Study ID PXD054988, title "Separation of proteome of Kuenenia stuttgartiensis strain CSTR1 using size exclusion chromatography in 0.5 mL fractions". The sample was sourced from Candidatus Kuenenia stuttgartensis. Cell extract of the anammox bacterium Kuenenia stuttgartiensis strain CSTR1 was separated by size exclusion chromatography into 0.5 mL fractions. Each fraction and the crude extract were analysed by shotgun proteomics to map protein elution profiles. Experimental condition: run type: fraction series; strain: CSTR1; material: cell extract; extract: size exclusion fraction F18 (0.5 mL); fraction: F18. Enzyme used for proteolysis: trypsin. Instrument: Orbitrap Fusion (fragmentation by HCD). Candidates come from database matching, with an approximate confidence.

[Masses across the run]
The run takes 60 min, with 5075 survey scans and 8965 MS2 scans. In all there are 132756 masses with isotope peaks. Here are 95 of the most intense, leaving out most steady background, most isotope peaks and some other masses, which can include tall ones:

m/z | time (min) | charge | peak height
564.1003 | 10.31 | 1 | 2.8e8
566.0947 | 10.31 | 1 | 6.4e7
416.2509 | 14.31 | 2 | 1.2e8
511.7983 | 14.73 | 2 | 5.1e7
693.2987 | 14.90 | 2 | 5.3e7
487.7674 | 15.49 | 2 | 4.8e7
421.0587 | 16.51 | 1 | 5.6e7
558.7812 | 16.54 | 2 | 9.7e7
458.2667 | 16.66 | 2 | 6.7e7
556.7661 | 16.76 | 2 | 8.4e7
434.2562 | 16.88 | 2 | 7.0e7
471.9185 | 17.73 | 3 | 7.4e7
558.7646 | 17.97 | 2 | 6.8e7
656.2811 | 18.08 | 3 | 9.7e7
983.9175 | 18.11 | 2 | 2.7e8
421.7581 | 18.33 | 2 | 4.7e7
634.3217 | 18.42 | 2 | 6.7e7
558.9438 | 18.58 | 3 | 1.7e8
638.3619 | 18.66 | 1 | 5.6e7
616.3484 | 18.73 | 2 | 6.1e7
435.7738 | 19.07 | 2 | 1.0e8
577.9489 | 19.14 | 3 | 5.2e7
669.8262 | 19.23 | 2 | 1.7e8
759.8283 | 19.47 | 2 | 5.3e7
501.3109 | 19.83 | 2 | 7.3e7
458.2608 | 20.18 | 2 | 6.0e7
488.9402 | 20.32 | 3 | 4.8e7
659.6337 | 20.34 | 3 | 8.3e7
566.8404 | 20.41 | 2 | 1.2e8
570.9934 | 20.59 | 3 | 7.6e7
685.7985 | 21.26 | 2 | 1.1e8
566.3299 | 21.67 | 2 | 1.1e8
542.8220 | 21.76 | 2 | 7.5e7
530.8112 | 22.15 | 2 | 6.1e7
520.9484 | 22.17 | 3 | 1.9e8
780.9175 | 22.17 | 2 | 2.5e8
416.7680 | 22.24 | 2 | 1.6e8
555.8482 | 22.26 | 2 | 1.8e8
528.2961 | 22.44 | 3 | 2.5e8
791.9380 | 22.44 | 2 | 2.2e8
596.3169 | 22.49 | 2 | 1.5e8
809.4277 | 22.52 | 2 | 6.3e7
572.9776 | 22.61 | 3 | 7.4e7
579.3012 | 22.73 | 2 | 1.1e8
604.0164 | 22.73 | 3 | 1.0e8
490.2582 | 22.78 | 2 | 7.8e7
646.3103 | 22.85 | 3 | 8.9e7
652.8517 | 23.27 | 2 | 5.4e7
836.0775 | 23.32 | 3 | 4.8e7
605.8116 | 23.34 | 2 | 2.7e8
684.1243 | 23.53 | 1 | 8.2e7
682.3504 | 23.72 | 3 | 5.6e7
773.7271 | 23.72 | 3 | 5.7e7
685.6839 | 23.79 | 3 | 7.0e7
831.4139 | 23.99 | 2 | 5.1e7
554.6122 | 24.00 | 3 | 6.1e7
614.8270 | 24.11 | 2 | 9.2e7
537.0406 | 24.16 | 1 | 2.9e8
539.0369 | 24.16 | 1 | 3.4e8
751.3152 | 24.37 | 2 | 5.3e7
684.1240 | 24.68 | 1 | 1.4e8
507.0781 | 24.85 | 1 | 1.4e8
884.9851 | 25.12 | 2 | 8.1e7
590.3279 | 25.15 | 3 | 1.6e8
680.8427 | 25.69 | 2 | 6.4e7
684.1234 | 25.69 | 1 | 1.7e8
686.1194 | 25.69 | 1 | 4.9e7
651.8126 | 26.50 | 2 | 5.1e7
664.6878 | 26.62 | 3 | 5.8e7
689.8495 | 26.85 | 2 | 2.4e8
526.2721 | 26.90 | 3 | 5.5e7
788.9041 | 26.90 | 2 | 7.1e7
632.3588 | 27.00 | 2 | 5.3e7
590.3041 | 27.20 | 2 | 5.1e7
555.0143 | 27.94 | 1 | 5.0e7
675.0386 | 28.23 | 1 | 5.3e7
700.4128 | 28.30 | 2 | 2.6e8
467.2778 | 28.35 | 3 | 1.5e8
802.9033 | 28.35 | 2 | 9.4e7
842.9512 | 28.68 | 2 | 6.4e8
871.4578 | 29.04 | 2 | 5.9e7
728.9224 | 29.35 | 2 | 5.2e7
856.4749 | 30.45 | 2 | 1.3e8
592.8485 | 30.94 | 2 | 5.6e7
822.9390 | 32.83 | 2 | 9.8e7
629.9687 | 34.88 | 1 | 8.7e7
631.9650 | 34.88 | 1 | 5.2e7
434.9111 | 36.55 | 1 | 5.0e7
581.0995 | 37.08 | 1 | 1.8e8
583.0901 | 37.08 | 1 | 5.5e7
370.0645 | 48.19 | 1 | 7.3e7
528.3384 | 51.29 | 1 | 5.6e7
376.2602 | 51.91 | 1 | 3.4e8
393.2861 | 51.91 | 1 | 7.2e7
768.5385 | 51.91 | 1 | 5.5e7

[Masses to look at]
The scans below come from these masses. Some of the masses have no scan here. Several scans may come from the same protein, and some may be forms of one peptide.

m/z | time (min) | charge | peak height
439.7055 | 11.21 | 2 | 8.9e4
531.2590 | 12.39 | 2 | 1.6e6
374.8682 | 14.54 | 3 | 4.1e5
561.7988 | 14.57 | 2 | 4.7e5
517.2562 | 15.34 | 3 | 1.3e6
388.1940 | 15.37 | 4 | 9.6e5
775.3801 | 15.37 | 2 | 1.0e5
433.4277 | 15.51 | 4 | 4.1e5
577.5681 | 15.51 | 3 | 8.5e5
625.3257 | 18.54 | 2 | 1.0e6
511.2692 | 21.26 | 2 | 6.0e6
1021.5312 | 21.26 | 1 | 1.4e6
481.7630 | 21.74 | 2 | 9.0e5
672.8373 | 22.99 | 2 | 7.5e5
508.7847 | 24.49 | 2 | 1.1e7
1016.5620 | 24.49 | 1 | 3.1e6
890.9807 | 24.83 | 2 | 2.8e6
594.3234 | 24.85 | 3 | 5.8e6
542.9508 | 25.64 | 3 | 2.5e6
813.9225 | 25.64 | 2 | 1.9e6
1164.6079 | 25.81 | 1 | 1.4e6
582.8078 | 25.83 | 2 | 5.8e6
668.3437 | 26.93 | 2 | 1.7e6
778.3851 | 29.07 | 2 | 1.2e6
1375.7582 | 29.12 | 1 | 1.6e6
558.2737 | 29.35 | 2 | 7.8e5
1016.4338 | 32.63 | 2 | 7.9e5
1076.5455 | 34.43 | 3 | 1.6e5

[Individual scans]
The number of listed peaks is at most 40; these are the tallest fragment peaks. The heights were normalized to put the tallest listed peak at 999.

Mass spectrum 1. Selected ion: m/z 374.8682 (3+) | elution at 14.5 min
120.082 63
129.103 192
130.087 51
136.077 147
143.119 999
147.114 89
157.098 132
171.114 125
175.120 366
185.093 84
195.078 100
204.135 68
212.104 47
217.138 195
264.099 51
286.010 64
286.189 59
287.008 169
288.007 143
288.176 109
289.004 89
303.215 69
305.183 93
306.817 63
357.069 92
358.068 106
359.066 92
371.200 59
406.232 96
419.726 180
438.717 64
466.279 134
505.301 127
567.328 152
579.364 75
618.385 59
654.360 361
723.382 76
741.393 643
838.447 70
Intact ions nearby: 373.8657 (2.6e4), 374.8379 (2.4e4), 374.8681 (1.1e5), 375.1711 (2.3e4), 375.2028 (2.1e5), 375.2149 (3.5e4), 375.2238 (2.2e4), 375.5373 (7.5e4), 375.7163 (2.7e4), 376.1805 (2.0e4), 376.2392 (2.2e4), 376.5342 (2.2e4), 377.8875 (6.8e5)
Best hit: GLNPSSTYKR, near certain, 99%
Protein: L-2-amino-thiazoline-4-carboxylic acid hydrolase (KsCSTR_27230, A0A6G7GRV4, Kuenenia stuttgartiensis)
Fragment matches: Y immonium at 136.077, a2+ at 143.119, internal PS-CO at 157.098, b2+ at 171.114, y1+ at 175.120, internal PS at 185.093, internal NP at 212.104, y2-NH3+ at 286.189, y2+ at 303.215, y6++ at 371.200, y7++ at 419.726, y3+ at 466.279, y4+ at 567.328, y5+ at 654.360, y6-H2O+ at 723.382, y6+ at 741.393, y7+ at 838.447

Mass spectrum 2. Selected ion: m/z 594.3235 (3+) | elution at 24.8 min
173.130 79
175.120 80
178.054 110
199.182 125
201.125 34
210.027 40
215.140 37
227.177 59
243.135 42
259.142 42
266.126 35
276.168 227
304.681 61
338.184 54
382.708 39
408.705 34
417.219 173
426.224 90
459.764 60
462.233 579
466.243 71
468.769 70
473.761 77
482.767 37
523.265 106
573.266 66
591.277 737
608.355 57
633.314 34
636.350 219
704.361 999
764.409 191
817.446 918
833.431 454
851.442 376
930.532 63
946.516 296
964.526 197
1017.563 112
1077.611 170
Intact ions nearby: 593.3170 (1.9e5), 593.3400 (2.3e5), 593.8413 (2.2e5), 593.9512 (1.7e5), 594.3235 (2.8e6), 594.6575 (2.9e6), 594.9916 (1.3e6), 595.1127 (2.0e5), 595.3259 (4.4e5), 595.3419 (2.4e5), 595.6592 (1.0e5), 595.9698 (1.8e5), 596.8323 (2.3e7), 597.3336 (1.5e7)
Best hit: SIHQGIQSIIIEGETR, near certain, 99%
Protein: L-2-amino-thiazoline-4-carboxylic acid hydrolase (KsCSTR_27230, A0A6G7GRV4, Kuenenia stuttgartiensis)
Fragment matches: a2+ at 173.130, y1+ at 175.120, internal II-CO at 199.182, b2+ at 201.125, internal IE-CO at 215.140, internal II at 227.177, internal IE at 243.135, y2-NH3+ at 259.142, internal HQ at 266.126, y2+ at 276.168, b3+ at 338.184, b7++ at 382.708, b8-H2O++ at 417.219, b8++ at 426.224, y4+ at 462.233, b4+ at 466.243, b9-H2O++ at 473.761, b9++ at 482.767, b5+ at 523.265, y5-H2O+ at 573.266, y5+ at 591.277, a6+ at 608.355, b6+ at 636.350, y6+ at 704.361, b7+ at 764.409, y7+ at 817.446, b8-H2O+ at 833.431, b8+ at 851.442, y8+ at 930.532, b9-H2O+ at 946.516, b9+ at 964.526, y9+ at 1017.563, b10+ at 1077.611

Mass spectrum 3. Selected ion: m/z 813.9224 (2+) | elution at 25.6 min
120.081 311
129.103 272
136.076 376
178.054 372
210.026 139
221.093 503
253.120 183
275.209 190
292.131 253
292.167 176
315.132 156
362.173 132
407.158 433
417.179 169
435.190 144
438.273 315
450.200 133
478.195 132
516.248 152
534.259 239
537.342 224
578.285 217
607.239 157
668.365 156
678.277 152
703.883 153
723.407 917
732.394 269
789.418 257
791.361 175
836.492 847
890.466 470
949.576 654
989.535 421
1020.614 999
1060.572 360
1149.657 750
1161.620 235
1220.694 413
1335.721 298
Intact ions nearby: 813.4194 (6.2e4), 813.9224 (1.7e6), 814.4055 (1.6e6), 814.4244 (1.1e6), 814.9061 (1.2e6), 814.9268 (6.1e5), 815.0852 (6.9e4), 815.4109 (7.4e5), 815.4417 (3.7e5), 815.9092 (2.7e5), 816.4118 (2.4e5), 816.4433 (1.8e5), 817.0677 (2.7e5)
Best hit: YGADAEALLGEVYKK, near certain, 99%
Protein: L-2-amino-thiazoline-4-carboxylic acid hydrolase (KsCSTR_27230, A0A6G7GRV4, Kuenenia stuttgartiensis)
Fragment matches: y1-H2O+ at 129.103, Y immonium at 136.076, b2+ at 221.093, y2+ at 275.209, b3+ at 292.131, internal YK at 292.167, internal GADA at 315.132, b4+ at 407.158, y3+ at 438.273, a5+ at 450.200, b5+ at 478.195, y4+ at 537.342, b6+ at 607.239, y12++ at 668.365, b7+ at 678.277, y13++ at 703.883, y6+ at 723.407, y14++ at 732.394, b8+ at 791.361, y7+ at 836.492, y8+ at 949.576, y9+ at 1020.614, y10+ at 1149.657, y11+ at 1220.694, y12+ at 1335.721

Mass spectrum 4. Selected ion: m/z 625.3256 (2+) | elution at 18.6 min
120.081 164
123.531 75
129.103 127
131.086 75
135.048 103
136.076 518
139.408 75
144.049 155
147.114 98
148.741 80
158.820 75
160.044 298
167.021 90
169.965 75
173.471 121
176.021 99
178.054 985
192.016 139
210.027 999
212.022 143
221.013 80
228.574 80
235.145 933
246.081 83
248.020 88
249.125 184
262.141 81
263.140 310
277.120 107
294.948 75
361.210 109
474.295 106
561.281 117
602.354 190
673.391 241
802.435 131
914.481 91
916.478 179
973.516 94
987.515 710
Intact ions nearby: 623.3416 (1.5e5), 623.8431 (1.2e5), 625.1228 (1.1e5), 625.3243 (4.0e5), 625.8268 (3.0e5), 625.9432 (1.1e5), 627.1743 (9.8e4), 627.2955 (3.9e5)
Best hit: YVANEAGAIVDK, near certain, 99%
Protein: Cytochrome c (KsCSTR_05410, Q1Q048, Kuenenia stuttgartiensis)
Fragment matches: y1-H2O+ at 129.103, Y immonium at 136.076, y1+ at 147.114, a2+ at 235.145, y2+ at 262.141, b2+ at 263.140, y3+ at 361.210, y4+ at 474.295, y6+ at 602.354, y7+ at 673.391, y8+ at 802.435, y9+ at 916.478, y10+ at 987.515

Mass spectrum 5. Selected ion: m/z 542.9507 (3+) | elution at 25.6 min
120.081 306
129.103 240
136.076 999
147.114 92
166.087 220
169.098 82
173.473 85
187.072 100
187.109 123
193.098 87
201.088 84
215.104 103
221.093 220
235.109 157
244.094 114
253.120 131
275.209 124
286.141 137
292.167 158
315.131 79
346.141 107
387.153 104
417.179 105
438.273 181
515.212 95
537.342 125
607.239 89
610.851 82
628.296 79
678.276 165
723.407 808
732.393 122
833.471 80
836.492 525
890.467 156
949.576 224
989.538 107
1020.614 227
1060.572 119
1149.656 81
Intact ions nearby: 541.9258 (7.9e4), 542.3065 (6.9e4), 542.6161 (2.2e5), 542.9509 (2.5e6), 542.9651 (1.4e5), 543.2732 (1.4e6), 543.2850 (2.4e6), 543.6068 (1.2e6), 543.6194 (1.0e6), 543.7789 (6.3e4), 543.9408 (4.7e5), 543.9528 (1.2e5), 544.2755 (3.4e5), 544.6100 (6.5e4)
The same neutral mass as scan 3, in a different charge state and at about the same time. Shared peaks include scan 3's y3+, y4+, y6+, y7+, y8+, y9+, y10+ and y14++.
Best hit: YGADAEALLGEVYKK, near certain, 99%
Protein: L-2-amino-thiazoline-4-carboxylic acid hydrolase (KsCSTR_27230, A0A6G7GRV4, Kuenenia stuttgartiensis)
Fragment matches: y1-H2O+ at 129.103, Y immonium at 136.076, y1+ at 147.114, internal AD at 187.072, a2+ at 193.098, internal AE at 201.088, b2+ at 221.093, internal GAD at 244.094, y2+ at 275.209, internal GEV at 286.141, internal YK at 292.167, internal GADA at 315.131, internal ADAE at 387.153, y3+ at 438.273, y4+ at 537.342, b6+ at 607.239, y11++ at 610.851, b7+ at 678.276, y6+ at 723.407, y14++ at 732.393, y7+ at 836.492, y8+ at 949.576, y9+ at 1020.614, y10+ at 1149.656

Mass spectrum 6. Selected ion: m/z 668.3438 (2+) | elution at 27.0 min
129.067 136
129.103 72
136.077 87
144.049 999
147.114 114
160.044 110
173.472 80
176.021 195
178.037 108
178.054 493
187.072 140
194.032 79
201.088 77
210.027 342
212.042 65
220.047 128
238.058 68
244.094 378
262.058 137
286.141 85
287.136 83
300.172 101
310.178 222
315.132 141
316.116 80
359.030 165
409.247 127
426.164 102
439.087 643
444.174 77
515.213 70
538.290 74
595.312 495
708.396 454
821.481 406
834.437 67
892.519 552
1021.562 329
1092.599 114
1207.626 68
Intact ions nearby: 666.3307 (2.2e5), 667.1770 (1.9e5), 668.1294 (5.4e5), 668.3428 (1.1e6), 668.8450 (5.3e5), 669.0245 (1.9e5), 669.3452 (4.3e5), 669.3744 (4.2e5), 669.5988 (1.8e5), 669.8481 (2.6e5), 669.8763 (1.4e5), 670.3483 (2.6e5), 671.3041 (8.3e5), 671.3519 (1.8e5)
Best hit: GADAEALLGEVYK, near certain, 99%
Protein: L-2-amino-thiazoline-4-carboxylic acid hydrolase (KsCSTR_27230, A0A6G7GRV4, Kuenenia stuttgartiensis)
Fragment matches: b2+ at 129.067, y1-H2O+ at 129.103, Y immonium at 136.077, y1+ at 147.114, internal AD at 187.072, internal AE at 201.088, b3+ at 244.094, internal GEV at 286.141, a4+ at 287.136, y2+ at 310.178, b4+ at 315.132, internal DAE at 316.116, y3+ at 409.247, b5-H2O+ at 426.164, b5+ at 444.174, b6+ at 515.213, y4+ at 538.290, y5+ at 595.312, y6+ at 708.396, y7+ at 821.481, y8+ at 892.519, y9+ at 1021.562, y10+ at 1092.599, y11+ at 1207.626

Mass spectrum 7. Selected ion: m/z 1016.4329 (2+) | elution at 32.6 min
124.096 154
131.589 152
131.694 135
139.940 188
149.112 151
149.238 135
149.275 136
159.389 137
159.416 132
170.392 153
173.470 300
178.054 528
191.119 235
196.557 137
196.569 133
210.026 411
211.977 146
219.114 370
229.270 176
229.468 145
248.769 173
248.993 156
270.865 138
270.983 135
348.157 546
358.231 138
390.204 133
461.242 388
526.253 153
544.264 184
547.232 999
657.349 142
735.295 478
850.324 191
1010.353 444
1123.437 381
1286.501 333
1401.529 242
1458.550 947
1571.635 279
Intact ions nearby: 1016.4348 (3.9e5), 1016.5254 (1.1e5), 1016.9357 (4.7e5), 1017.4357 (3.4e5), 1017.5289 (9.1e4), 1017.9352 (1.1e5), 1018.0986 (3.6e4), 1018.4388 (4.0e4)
Best hit: AFELLGDYLC(cam)DGMPC(cam)DR, near certain, 99%
Protein: L-2-amino-thiazoline-4-carboxylic acid hydrolase (KsCSTR_27230, A0A6G7GRV4, Kuenenia stuttgartiensis)
Fragment matches: a2+ at 191.119, b2+ at 219.114, b3+ at 348.157, internal FEL at 390.204, b4+ at 461.242, y4+ at 547.232, y6+ at 735.295, y7+ at 850.324, y8+ at 1010.353, y9+ at 1123.437, y10+ at 1286.501, y11+ at 1401.529, y12+ at 1458.550, y13+ at 1571.635

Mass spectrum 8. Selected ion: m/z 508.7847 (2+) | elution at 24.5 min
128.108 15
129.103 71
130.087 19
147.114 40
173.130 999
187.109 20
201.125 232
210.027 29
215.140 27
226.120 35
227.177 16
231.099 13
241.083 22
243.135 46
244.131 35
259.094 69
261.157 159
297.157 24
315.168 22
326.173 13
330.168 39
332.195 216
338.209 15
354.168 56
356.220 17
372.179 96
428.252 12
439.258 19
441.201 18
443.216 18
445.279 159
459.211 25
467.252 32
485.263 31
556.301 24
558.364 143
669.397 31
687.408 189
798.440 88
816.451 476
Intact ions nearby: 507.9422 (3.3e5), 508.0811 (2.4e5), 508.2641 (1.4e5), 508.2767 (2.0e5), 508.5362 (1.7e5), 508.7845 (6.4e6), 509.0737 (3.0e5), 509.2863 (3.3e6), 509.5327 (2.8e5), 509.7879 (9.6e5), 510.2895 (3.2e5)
Best hit: SLEELLANK, near certain, 99%
Protein: L-2-amino-thiazoline-4-carboxylic acid hydrolase (KsCSTR_27230, A0A6G7GRV4, Kuenenia stuttgartiensis)
Fragment matches: y1-H2O+ at 129.103, y1-NH3+ at 130.087, y1+ at 147.114, a2+ at 173.130, b2+ at 201.125, internal LE-CO at 215.140, internal LL at 227.177, internal EE-CO at 231.099, internal EE-H2O at 241.083, internal LE at 243.135, y2-NH3+ at 244.131, internal EE at 259.094, y2+ at 261.157, y3-NH3+ at 315.168, b3+ at 330.168, y3+ at 332.195, internal ELL-H2O at 338.209, internal LEE-H2O at 354.168, internal ELL at 356.220, internal LEE at 372.179, y4-NH3+ at 428.252, b4-H2O+ at 441.201, y4+ at 445.279, b4+ at 459.211, internal LEEL at 485.263, y5+ at 558.364, y6-H2O+ at 669.397, y6+ at 687.408, y7-H2O+ at 798.440, y7+ at 816.451

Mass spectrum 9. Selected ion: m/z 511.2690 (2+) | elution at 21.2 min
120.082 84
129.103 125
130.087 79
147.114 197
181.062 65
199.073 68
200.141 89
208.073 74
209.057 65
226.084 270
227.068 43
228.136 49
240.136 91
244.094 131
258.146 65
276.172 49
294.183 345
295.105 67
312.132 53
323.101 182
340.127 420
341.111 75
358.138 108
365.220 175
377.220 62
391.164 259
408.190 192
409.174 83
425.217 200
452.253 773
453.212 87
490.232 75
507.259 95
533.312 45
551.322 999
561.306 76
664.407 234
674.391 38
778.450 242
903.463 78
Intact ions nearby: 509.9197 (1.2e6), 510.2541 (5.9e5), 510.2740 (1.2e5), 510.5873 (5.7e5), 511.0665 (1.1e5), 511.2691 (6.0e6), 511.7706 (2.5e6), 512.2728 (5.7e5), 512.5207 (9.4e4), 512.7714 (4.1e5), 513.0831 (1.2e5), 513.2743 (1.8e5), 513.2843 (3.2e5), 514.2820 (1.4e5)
Best hit: ENNIVSAFK, near certain, 99%
Protein: L-2-amino-thiazoline-4-carboxylic acid hydrolase (KsCSTR_27230, A0A6G7GRV4, Kuenenia stuttgartiensis)
Fragment matches: F immonium at 120.082, y1-H2O+ at 129.103, y1-NH3+ at 130.087, y1+ at 147.114, internal NI-CO at 200.141, b2-H2O+ at 226.084, b2-NH3+ at 227.068, internal NI at 228.136, internal VSA-H2O at 240.136, b2+ at 244.094, internal VSA at 258.146, y2-H2O+ at 276.172, y2+ at 294.183, b3-H2O+ at 340.127, b3-NH3+ at 341.111, b3+ at 358.138, y3+ at 365.220, y4+ at 452.253, b4-H2O+ at 453.212, y5-H2O+ at 533.312, y5+ at 551.322, y6+ at 664.407, y7+ at 778.450

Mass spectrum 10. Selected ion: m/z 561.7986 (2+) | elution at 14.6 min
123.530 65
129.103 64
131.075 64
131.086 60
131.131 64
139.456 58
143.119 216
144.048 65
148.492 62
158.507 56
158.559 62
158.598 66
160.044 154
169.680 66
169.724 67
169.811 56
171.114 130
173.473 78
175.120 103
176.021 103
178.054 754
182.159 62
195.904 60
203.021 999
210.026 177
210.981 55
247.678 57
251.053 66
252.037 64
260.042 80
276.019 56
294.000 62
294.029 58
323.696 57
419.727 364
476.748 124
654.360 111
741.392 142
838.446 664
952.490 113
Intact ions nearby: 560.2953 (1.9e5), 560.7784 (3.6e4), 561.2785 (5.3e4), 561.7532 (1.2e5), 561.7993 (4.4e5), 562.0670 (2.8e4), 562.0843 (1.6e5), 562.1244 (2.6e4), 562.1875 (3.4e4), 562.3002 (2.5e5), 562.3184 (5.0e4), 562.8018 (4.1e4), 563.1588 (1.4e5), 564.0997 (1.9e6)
Same neutral mass as scan 1, at another charge and at about the same time. Shared peaks include scan 1's b2+, y1+, y5+, y6+, y7+ and y7++.
Best hit: GLNPSSTYKR, near certain, 99%
Protein: L-2-amino-thiazoline-4-carboxylic acid hydrolase (KsCSTR_27230, A0A6G7GRV4, Kuenenia stuttgartiensis)
Fragment matches: a2+ at 143.119, b2+ at 171.114, y1+ at 175.120, y7++ at 419.727, y8++ at 476.748, y5+ at 654.360, y6+ at 741.392, y7+ at 838.446, y8+ at 952.490

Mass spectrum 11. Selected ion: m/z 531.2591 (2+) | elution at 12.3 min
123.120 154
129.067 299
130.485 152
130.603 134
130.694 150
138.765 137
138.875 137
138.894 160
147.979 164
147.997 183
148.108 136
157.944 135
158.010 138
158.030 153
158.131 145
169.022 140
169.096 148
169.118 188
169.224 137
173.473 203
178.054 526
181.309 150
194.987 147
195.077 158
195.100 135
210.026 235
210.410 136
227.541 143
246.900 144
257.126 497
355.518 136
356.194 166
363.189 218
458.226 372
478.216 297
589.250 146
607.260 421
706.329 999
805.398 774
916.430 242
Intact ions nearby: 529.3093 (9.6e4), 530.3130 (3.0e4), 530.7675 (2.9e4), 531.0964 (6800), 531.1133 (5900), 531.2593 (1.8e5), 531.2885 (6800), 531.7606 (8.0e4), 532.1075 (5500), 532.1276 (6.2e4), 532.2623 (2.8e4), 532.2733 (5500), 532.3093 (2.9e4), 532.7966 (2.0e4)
Best hit: GAQVVEDSEK, near certain, 99%
Protein: L-2-amino-thiazoline-4-carboxylic acid hydrolase (KsCSTR_27230, A0A6G7GRV4, Kuenenia stuttgartiensis)
Fragment matches: b2+ at 129.067, b3+ at 257.126, b4+ at 356.194, y3+ at 363.189, y8-H2O++ at 458.226, y4+ at 478.216, y5-H2O+ at 589.250, y5+ at 607.260, y6+ at 706.329, y7+ at 805.398, y8-NH3+ at 916.430

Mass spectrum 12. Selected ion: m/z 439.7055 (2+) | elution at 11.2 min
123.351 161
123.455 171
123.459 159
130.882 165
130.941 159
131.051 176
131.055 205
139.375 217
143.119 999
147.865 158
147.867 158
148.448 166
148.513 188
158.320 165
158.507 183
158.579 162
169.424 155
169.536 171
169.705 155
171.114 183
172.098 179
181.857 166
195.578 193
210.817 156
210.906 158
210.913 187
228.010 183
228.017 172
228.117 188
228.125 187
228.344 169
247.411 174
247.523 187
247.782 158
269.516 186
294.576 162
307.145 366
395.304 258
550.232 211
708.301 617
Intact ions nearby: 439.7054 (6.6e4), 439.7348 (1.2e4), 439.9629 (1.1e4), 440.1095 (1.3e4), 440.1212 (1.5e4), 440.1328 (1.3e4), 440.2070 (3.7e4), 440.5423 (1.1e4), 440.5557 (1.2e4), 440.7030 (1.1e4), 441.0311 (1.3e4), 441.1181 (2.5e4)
Best hit: GLSANEC(cam)K, very likely, 90%
Protein: L-2-amino-thiazoline-4-carboxylic acid hydrolase (KsCSTR_27230, A0A6G7GRV4, Kuenenia stuttgartiensis)
Fragment matches: a2+ at 143.119, b2+ at 171.114, y2+ at 307.145, y4+ at 550.232, y6+ at 708.301

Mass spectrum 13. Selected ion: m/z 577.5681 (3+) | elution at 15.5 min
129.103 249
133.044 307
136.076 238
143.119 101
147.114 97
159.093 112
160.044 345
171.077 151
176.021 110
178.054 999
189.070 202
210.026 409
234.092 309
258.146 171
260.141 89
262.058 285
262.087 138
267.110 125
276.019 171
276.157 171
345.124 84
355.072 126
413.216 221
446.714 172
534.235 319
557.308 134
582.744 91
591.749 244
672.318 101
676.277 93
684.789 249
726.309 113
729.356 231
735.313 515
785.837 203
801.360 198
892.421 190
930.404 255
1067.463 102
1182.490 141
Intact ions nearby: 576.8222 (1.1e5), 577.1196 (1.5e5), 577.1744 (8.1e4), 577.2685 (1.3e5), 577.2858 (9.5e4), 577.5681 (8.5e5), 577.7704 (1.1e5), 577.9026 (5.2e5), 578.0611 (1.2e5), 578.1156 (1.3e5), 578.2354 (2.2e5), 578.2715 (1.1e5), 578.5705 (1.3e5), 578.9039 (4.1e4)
Best hit: C(cam)TTWDHEEC(cam)VHEK, near certain, 99%
Protein: L-2-amino-thiazoline-4-carboxylic acid hydrolase (KsCSTR_27230, A0A6G7GRV4, Kuenenia stuttgartiensis)
Fragment matches: y1-H2O+ at 129.103, a1+ at 133.044, y1+ at 147.114, W immonium at 159.093, a2+ at 234.092, y2-H2O+ at 258.146, b2+ at 262.087, internal HE at 267.110, y2+ at 276.157, b3-H2O+ at 345.124, y3+ at 413.216, y8++ at 534.235, y9-H2O++ at 582.744, y9++ at 591.749, y5+ at 672.318, y10-NH3++ at 676.277, y10++ at 684.789, y11-H2O++ at 726.309, y11++ at 735.313, y12++ at 785.837, y6+ at 801.360, y7+ at 930.404, y8+ at 1067.463, y9+ at 1182.490

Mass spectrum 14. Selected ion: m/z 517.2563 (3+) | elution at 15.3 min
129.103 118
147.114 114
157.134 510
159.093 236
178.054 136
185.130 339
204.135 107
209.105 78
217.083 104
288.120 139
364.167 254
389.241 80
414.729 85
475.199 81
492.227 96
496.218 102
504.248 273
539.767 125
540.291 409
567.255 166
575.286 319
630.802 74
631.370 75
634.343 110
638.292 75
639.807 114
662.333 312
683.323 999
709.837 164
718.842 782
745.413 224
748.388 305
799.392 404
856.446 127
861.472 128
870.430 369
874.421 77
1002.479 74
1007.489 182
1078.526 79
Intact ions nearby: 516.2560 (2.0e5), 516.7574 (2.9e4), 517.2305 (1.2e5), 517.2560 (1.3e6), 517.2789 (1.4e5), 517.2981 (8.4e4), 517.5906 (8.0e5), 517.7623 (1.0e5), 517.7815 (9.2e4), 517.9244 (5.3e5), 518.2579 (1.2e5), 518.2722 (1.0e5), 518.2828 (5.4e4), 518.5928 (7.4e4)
Best hit: IASEAAHAHGIQC(cam)GK, near certain, 99%
Protein: L-2-amino-thiazoline-4-carboxylic acid hydrolase (KsCSTR_27230, A0A6G7GRV4, Kuenenia stuttgartiensis)
Fragment matches: y1-H2O+ at 129.103, y1+ at 147.114, a2+ at 157.134, b2+ at 185.130, y2+ at 204.135, internal AH at 209.105, internal SE at 217.083, internal ASE at 288.120, y3+ at 364.167, y4-NH3+ at 475.199, y4+ at 492.227, y9++ at 504.248, y10++ at 539.767, y11++ at 575.286, y12-H2O++ at 630.802, y12++ at 639.807, y6+ at 662.333, y13++ at 683.323, y14-H2O++ at 709.837, y14++ at 718.842, y7+ at 799.392, y8+ at 870.430, y9+ at 1007.489, y10+ at 1078.526

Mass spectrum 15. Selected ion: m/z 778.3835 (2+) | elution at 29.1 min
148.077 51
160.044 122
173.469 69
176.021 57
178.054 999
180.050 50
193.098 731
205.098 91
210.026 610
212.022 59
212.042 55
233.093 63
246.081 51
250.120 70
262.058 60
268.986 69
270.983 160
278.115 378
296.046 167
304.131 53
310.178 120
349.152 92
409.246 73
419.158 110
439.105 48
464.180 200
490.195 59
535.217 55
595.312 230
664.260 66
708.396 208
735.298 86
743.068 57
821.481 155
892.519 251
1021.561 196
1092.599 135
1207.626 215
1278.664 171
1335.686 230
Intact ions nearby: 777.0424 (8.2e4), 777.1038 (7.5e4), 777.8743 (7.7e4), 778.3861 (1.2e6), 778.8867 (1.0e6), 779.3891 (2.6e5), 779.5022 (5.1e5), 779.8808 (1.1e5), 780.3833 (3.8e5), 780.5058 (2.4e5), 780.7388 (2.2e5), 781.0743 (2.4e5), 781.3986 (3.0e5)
Against scan 6, this peptide measures about 220.08 Da heavier. Recurring here: that scan's y3+, y5+, y6+, y7+, y8+, y9+, y10+ and y11+. Shifted by that mass: scan 6's b2+ to 349.152 (b3+ here), b3+ to 464.180 (b4+ here), b4+ to 535.217 (b5+ here), b5+ to 664.260 (b6+ here), b6+ to 735.298 (b7+ here).
Best hit: (cam)-YGADAEALLGEVYK, very likely, 85%; alternatively none of these, long shot, 15%
Protein: L-2-amino-thiazoline-4-carboxylic acid hydrolase (KsCSTR_27230, A0A6G7GRV4, Kuenenia stuttgartiensis)
Fragment matches: a1+ at 193.098, a2+ at 250.120, b2+ at 278.115, y2+ at 310.178, b3+ at 349.152, y3+ at 409.246, b4+ at 464.180, b5+ at 535.217, y5+ at 595.312, b6+ at 664.260, y6+ at 708.396, b7+ at 735.298, y7+ at 821.481, y8+ at 892.519, y9+ at 1021.561, y10+ at 1092.599, y11+ at 1207.626, y12+ at 1278.664, y13+ at 1335.686

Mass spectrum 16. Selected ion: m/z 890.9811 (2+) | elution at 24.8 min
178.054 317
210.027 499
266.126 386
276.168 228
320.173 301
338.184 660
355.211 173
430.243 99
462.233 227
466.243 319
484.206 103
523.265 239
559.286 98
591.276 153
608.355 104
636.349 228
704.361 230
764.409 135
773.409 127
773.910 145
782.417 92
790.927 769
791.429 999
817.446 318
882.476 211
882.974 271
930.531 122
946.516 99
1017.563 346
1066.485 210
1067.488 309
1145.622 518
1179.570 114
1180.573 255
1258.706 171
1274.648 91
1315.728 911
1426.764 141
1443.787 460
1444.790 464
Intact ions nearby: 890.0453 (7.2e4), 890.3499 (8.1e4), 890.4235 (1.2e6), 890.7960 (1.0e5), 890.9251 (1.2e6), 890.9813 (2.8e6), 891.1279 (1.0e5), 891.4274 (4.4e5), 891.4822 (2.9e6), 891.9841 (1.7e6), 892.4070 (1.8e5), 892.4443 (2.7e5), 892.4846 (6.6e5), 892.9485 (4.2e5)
The same neutral mass as scan 2, at another charge and at about the same time. The peaks in common include scan 2's b7+, y2+, y4+, y5+, y6+, y7+, y8+ and y9+.
Best hit: SIHQGIQSIIIEGETR, near certain, 99%
Protein: L-2-amino-thiazoline-4-carboxylic acid hydrolase (KsCSTR_27230, A0A6G7GRV4, Kuenenia stuttgartiensis)
Fragment matches: internal HQ at 266.126, y2+ at 276.168, b3-H2O+ at 320.173, b3+ at 338.184, y4+ at 462.233, b4+ at 466.243, b5+ at 523.265, y5+ at 591.276, a6+ at 608.355, b6+ at 636.349, y6+ at 704.361, b7+ at 764.409, y14-NH3++ at 782.417, y14++ at 790.927, y14++ 13C at 791.429, y7+ at 817.446, precursor-NH3++ at 882.476, precursor-NH3++ 13C at 882.974, y8+ at 930.531, b9-H2O+ at 946.516, y9+ at 1017.563, y10+ at 1145.622, y11+ at 1258.706, y12+ at 1315.728, y13-NH3+ at 1426.764, y13+ at 1443.787, y13+ 13C at 1444.790
Likely also present: SVDAEVIGSTFDEPASR [z=2] - y4+ at 430.243, y5+ at 559.286, y10+ at 1066.485, y11+ at 1179.570

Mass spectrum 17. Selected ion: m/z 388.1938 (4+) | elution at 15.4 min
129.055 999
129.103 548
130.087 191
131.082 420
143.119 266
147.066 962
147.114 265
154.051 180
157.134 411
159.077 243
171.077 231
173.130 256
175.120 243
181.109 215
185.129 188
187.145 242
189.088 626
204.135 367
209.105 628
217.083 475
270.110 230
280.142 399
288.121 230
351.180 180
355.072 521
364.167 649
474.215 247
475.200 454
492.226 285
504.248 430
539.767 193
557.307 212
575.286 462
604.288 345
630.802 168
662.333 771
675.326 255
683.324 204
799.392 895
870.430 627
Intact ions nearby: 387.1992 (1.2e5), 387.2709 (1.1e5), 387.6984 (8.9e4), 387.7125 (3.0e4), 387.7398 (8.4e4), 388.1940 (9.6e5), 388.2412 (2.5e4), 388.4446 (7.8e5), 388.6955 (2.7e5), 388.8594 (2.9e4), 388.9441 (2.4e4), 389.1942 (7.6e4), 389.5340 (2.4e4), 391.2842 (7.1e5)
Same neutral mass as scan 14, in a different charge state and at about the same time. Recurring here: that scan's y4+, y6+, y7+, y8+, y9++, y10++, y11++ and y13++.
Best hit: IASEAAHAHGIQC(cam)GK, near certain, 99%
Protein: L-2-amino-thiazoline-4-carboxylic acid hydrolase (KsCSTR_27230, A0A6G7GRV4, Kuenenia stuttgartiensis)
Fragment matches: y1-H2O+ at 129.103, y1-NH3+ at 130.087, internal AS-CO at 131.082, y1+ at 147.114, a2+ at 157.134, internal AS at 159.077, internal AH-CO at 181.109, b2+ at 185.129, internal SE-CO at 189.088, y2+ at 204.135, internal AH at 209.105, internal SE at 217.083, internal ASE-H2O at 270.110, internal AAH at 280.142, internal ASE at 288.121, internal AAHA at 351.180, y3+ at 364.167, y4-H2O+ at 474.215, y4-NH3+ at 475.200, y4+ at 492.226, y9++ at 504.248, y10++ at 539.767, y11++ at 575.286, y12-H2O++ at 630.802, y6+ at 662.333, y13++ at 683.324, y7+ at 799.392, y8+ at 870.430

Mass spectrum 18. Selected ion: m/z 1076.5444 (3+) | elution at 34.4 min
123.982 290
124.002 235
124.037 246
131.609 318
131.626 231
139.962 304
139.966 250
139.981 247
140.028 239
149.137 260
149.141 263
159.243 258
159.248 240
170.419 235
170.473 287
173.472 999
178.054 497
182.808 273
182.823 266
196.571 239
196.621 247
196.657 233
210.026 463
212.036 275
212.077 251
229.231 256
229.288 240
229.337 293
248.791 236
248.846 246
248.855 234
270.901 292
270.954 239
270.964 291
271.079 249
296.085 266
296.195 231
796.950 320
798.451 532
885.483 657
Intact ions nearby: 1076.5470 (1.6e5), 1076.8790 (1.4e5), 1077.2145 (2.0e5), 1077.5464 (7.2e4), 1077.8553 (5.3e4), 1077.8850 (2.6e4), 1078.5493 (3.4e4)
Best hit: no peptide assigned

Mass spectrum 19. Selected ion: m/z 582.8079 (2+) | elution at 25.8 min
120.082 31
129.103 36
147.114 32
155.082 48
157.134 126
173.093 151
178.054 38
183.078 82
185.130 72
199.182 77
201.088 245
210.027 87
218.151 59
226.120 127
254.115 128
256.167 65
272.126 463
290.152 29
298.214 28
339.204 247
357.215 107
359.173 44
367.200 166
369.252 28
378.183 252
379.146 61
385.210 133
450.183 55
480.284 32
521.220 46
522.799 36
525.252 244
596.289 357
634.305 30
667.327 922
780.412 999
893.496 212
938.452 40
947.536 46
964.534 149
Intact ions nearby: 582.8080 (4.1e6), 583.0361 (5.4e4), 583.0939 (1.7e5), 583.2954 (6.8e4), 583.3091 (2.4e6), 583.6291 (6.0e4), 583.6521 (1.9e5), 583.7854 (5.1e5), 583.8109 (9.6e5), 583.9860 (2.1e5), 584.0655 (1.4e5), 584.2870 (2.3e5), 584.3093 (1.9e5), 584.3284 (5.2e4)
Best hit: EAAIIAAFC(cam)AK, near certain, 99%
Protein: L-2-amino-thiazoline-4-carboxylic acid hydrolase (KsCSTR_27230, A0A6G7GRV4, Kuenenia stuttgartiensis)
Fragment matches: F immonium at 120.082, y1-H2O+ at 129.103, y1+ at 147.114, internal AI-CO at 157.134, a2+ at 173.093, b2-H2O+ at 183.078, internal AI at 185.130, b2+ at 201.088, y2+ at 218.151, b3-H2O+ at 254.115, internal AAI at 256.167, b3+ at 272.126, internal AAF at 290.152, internal AII at 298.214, a4+ at 357.215, b4-H2O+ at 367.200, internal AAII at 369.252, y3+ at 378.183, internal AFC(cam) at 379.146, b4+ at 385.210, internal AAFC(cam) at 450.183, b5-H2O+ at 480.284, y4+ at 525.252, y5+ at 596.289, y6+ at 667.327, y7+ at 780.412, y8+ at 893.496, y9+ at 964.534

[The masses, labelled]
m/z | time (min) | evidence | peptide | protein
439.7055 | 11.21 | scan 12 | GLSANEC(cam)K | L-2-amino-thiazoline-4-carboxylic acid hydrolase (A0A6G7GRV4)
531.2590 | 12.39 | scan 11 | GAQVVEDSEK | L-2-amino-thiazoline-4-carboxylic acid hydrolase (A0A6G7GRV4)
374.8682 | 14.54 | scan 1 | GLNPSSTYKR | L-2-amino-thiazoline-4-carboxylic acid hydrolase (A0A6G7GRV4)
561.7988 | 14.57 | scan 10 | GLNPSSTYKR | L-2-amino-thiazoline-4-carboxylic acid hydrolase (A0A6G7GRV4)
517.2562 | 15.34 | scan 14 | IASEAAHAHGIQC(cam)GK | L-2-amino-thiazoline-4-carboxylic acid hydrolase (A0A6G7GRV4)
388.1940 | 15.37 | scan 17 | IASEAAHAHGIQC(cam)GK | L-2-amino-thiazoline-4-carboxylic acid hydrolase (A0A6G7GRV4)
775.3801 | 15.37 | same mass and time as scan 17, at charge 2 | IASEAAHAHGIQC(cam)GK | L-2-amino-thiazoline-4-carboxylic acid hydrolase (A0A6G7GRV4)
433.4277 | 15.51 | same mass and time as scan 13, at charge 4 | C(cam)TTWDHEEC(cam)VHEK | L-2-amino-thiazoline-4-carboxylic acid hydrolase (A0A6G7GRV4)
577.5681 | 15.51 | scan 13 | C(cam)TTWDHEEC(cam)VHEK | L-2-amino-thiazoline-4-carboxylic acid hydrolase (A0A6G7GRV4)
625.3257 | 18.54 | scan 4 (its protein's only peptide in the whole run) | YVANEAGAIVDK | Cytochrome c (Q1Q048) (rests on one peptide)
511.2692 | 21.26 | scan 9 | ENNIVSAFK | L-2-amino-thiazoline-4-carboxylic acid hydrolase (A0A6G7GRV4)
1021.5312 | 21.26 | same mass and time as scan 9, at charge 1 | ENNIVSAFK | L-2-amino-thiazoline-4-carboxylic acid hydrolase (A0A6G7GRV4)
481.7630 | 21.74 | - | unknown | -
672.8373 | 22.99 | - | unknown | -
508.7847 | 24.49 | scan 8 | SLEELLANK | L-2-amino-thiazoline-4-carboxylic acid hydrolase (A0A6G7GRV4)
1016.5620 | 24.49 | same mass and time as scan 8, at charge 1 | SLEELLANK | L-2-amino-thiazoline-4-carboxylic acid hydrolase (A0A6G7GRV4)
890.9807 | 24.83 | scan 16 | SIHQGIQSIIIEGETR | L-2-amino-thiazoline-4-carboxylic acid hydrolase (A0A6G7GRV4)
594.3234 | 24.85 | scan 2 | SIHQGIQSIIIEGETR | L-2-amino-thiazoline-4-carboxylic acid hydrolase (A0A6G7GRV4)
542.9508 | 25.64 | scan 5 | YGADAEALLGEVYKK | L-2-amino-thiazoline-4-carboxylic acid hydrolase (A0A6G7GRV4)
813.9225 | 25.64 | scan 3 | YGADAEALLGEVYKK | L-2-amino-thiazoline-4-carboxylic acid hydrolase (A0A6G7GRV4)
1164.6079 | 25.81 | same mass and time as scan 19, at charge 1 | EAAIIAAFC(cam)AK | L-2-amino-thiazoline-4-carboxylic acid hydrolase (A0A6G7GRV4)
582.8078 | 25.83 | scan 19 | EAAIIAAFC(cam)AK | L-2-amino-thiazoline-4-carboxylic acid hydrolase (A0A6G7GRV4)
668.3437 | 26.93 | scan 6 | GADAEALLGEVYK | L-2-amino-thiazoline-4-carboxylic acid hydrolase (A0A6G7GRV4)
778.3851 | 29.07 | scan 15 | (cam)-YGADAEALLGEVYK | L-2-amino-thiazoline-4-carboxylic acid hydrolase (A0A6G7GRV4)
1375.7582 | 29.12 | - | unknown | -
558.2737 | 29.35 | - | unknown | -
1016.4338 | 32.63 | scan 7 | AFELLGDYLC(cam)DGMPC(cam)DR | L-2-amino-thiazoline-4-carboxylic acid hydrolase (A0A6G7GRV4)
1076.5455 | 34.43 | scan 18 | unknown | -

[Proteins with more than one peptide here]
- Scans 1, 2, 3, 5, 6, 7, 8, 9, 10, 11, 12, 13, 14, 15, 16, 17 and 19: 13 peptides of L-2-amino-thiazoline-4-carboxylic acid hydrolase (KsCSTR_27230, A0A6G7GRV4, Kuenenia stuttgartiensis). These scans cover residues 23-31, 34-48, 57-92, 99-113, 120-127, 132-171 and 197-206 of its 225 residues.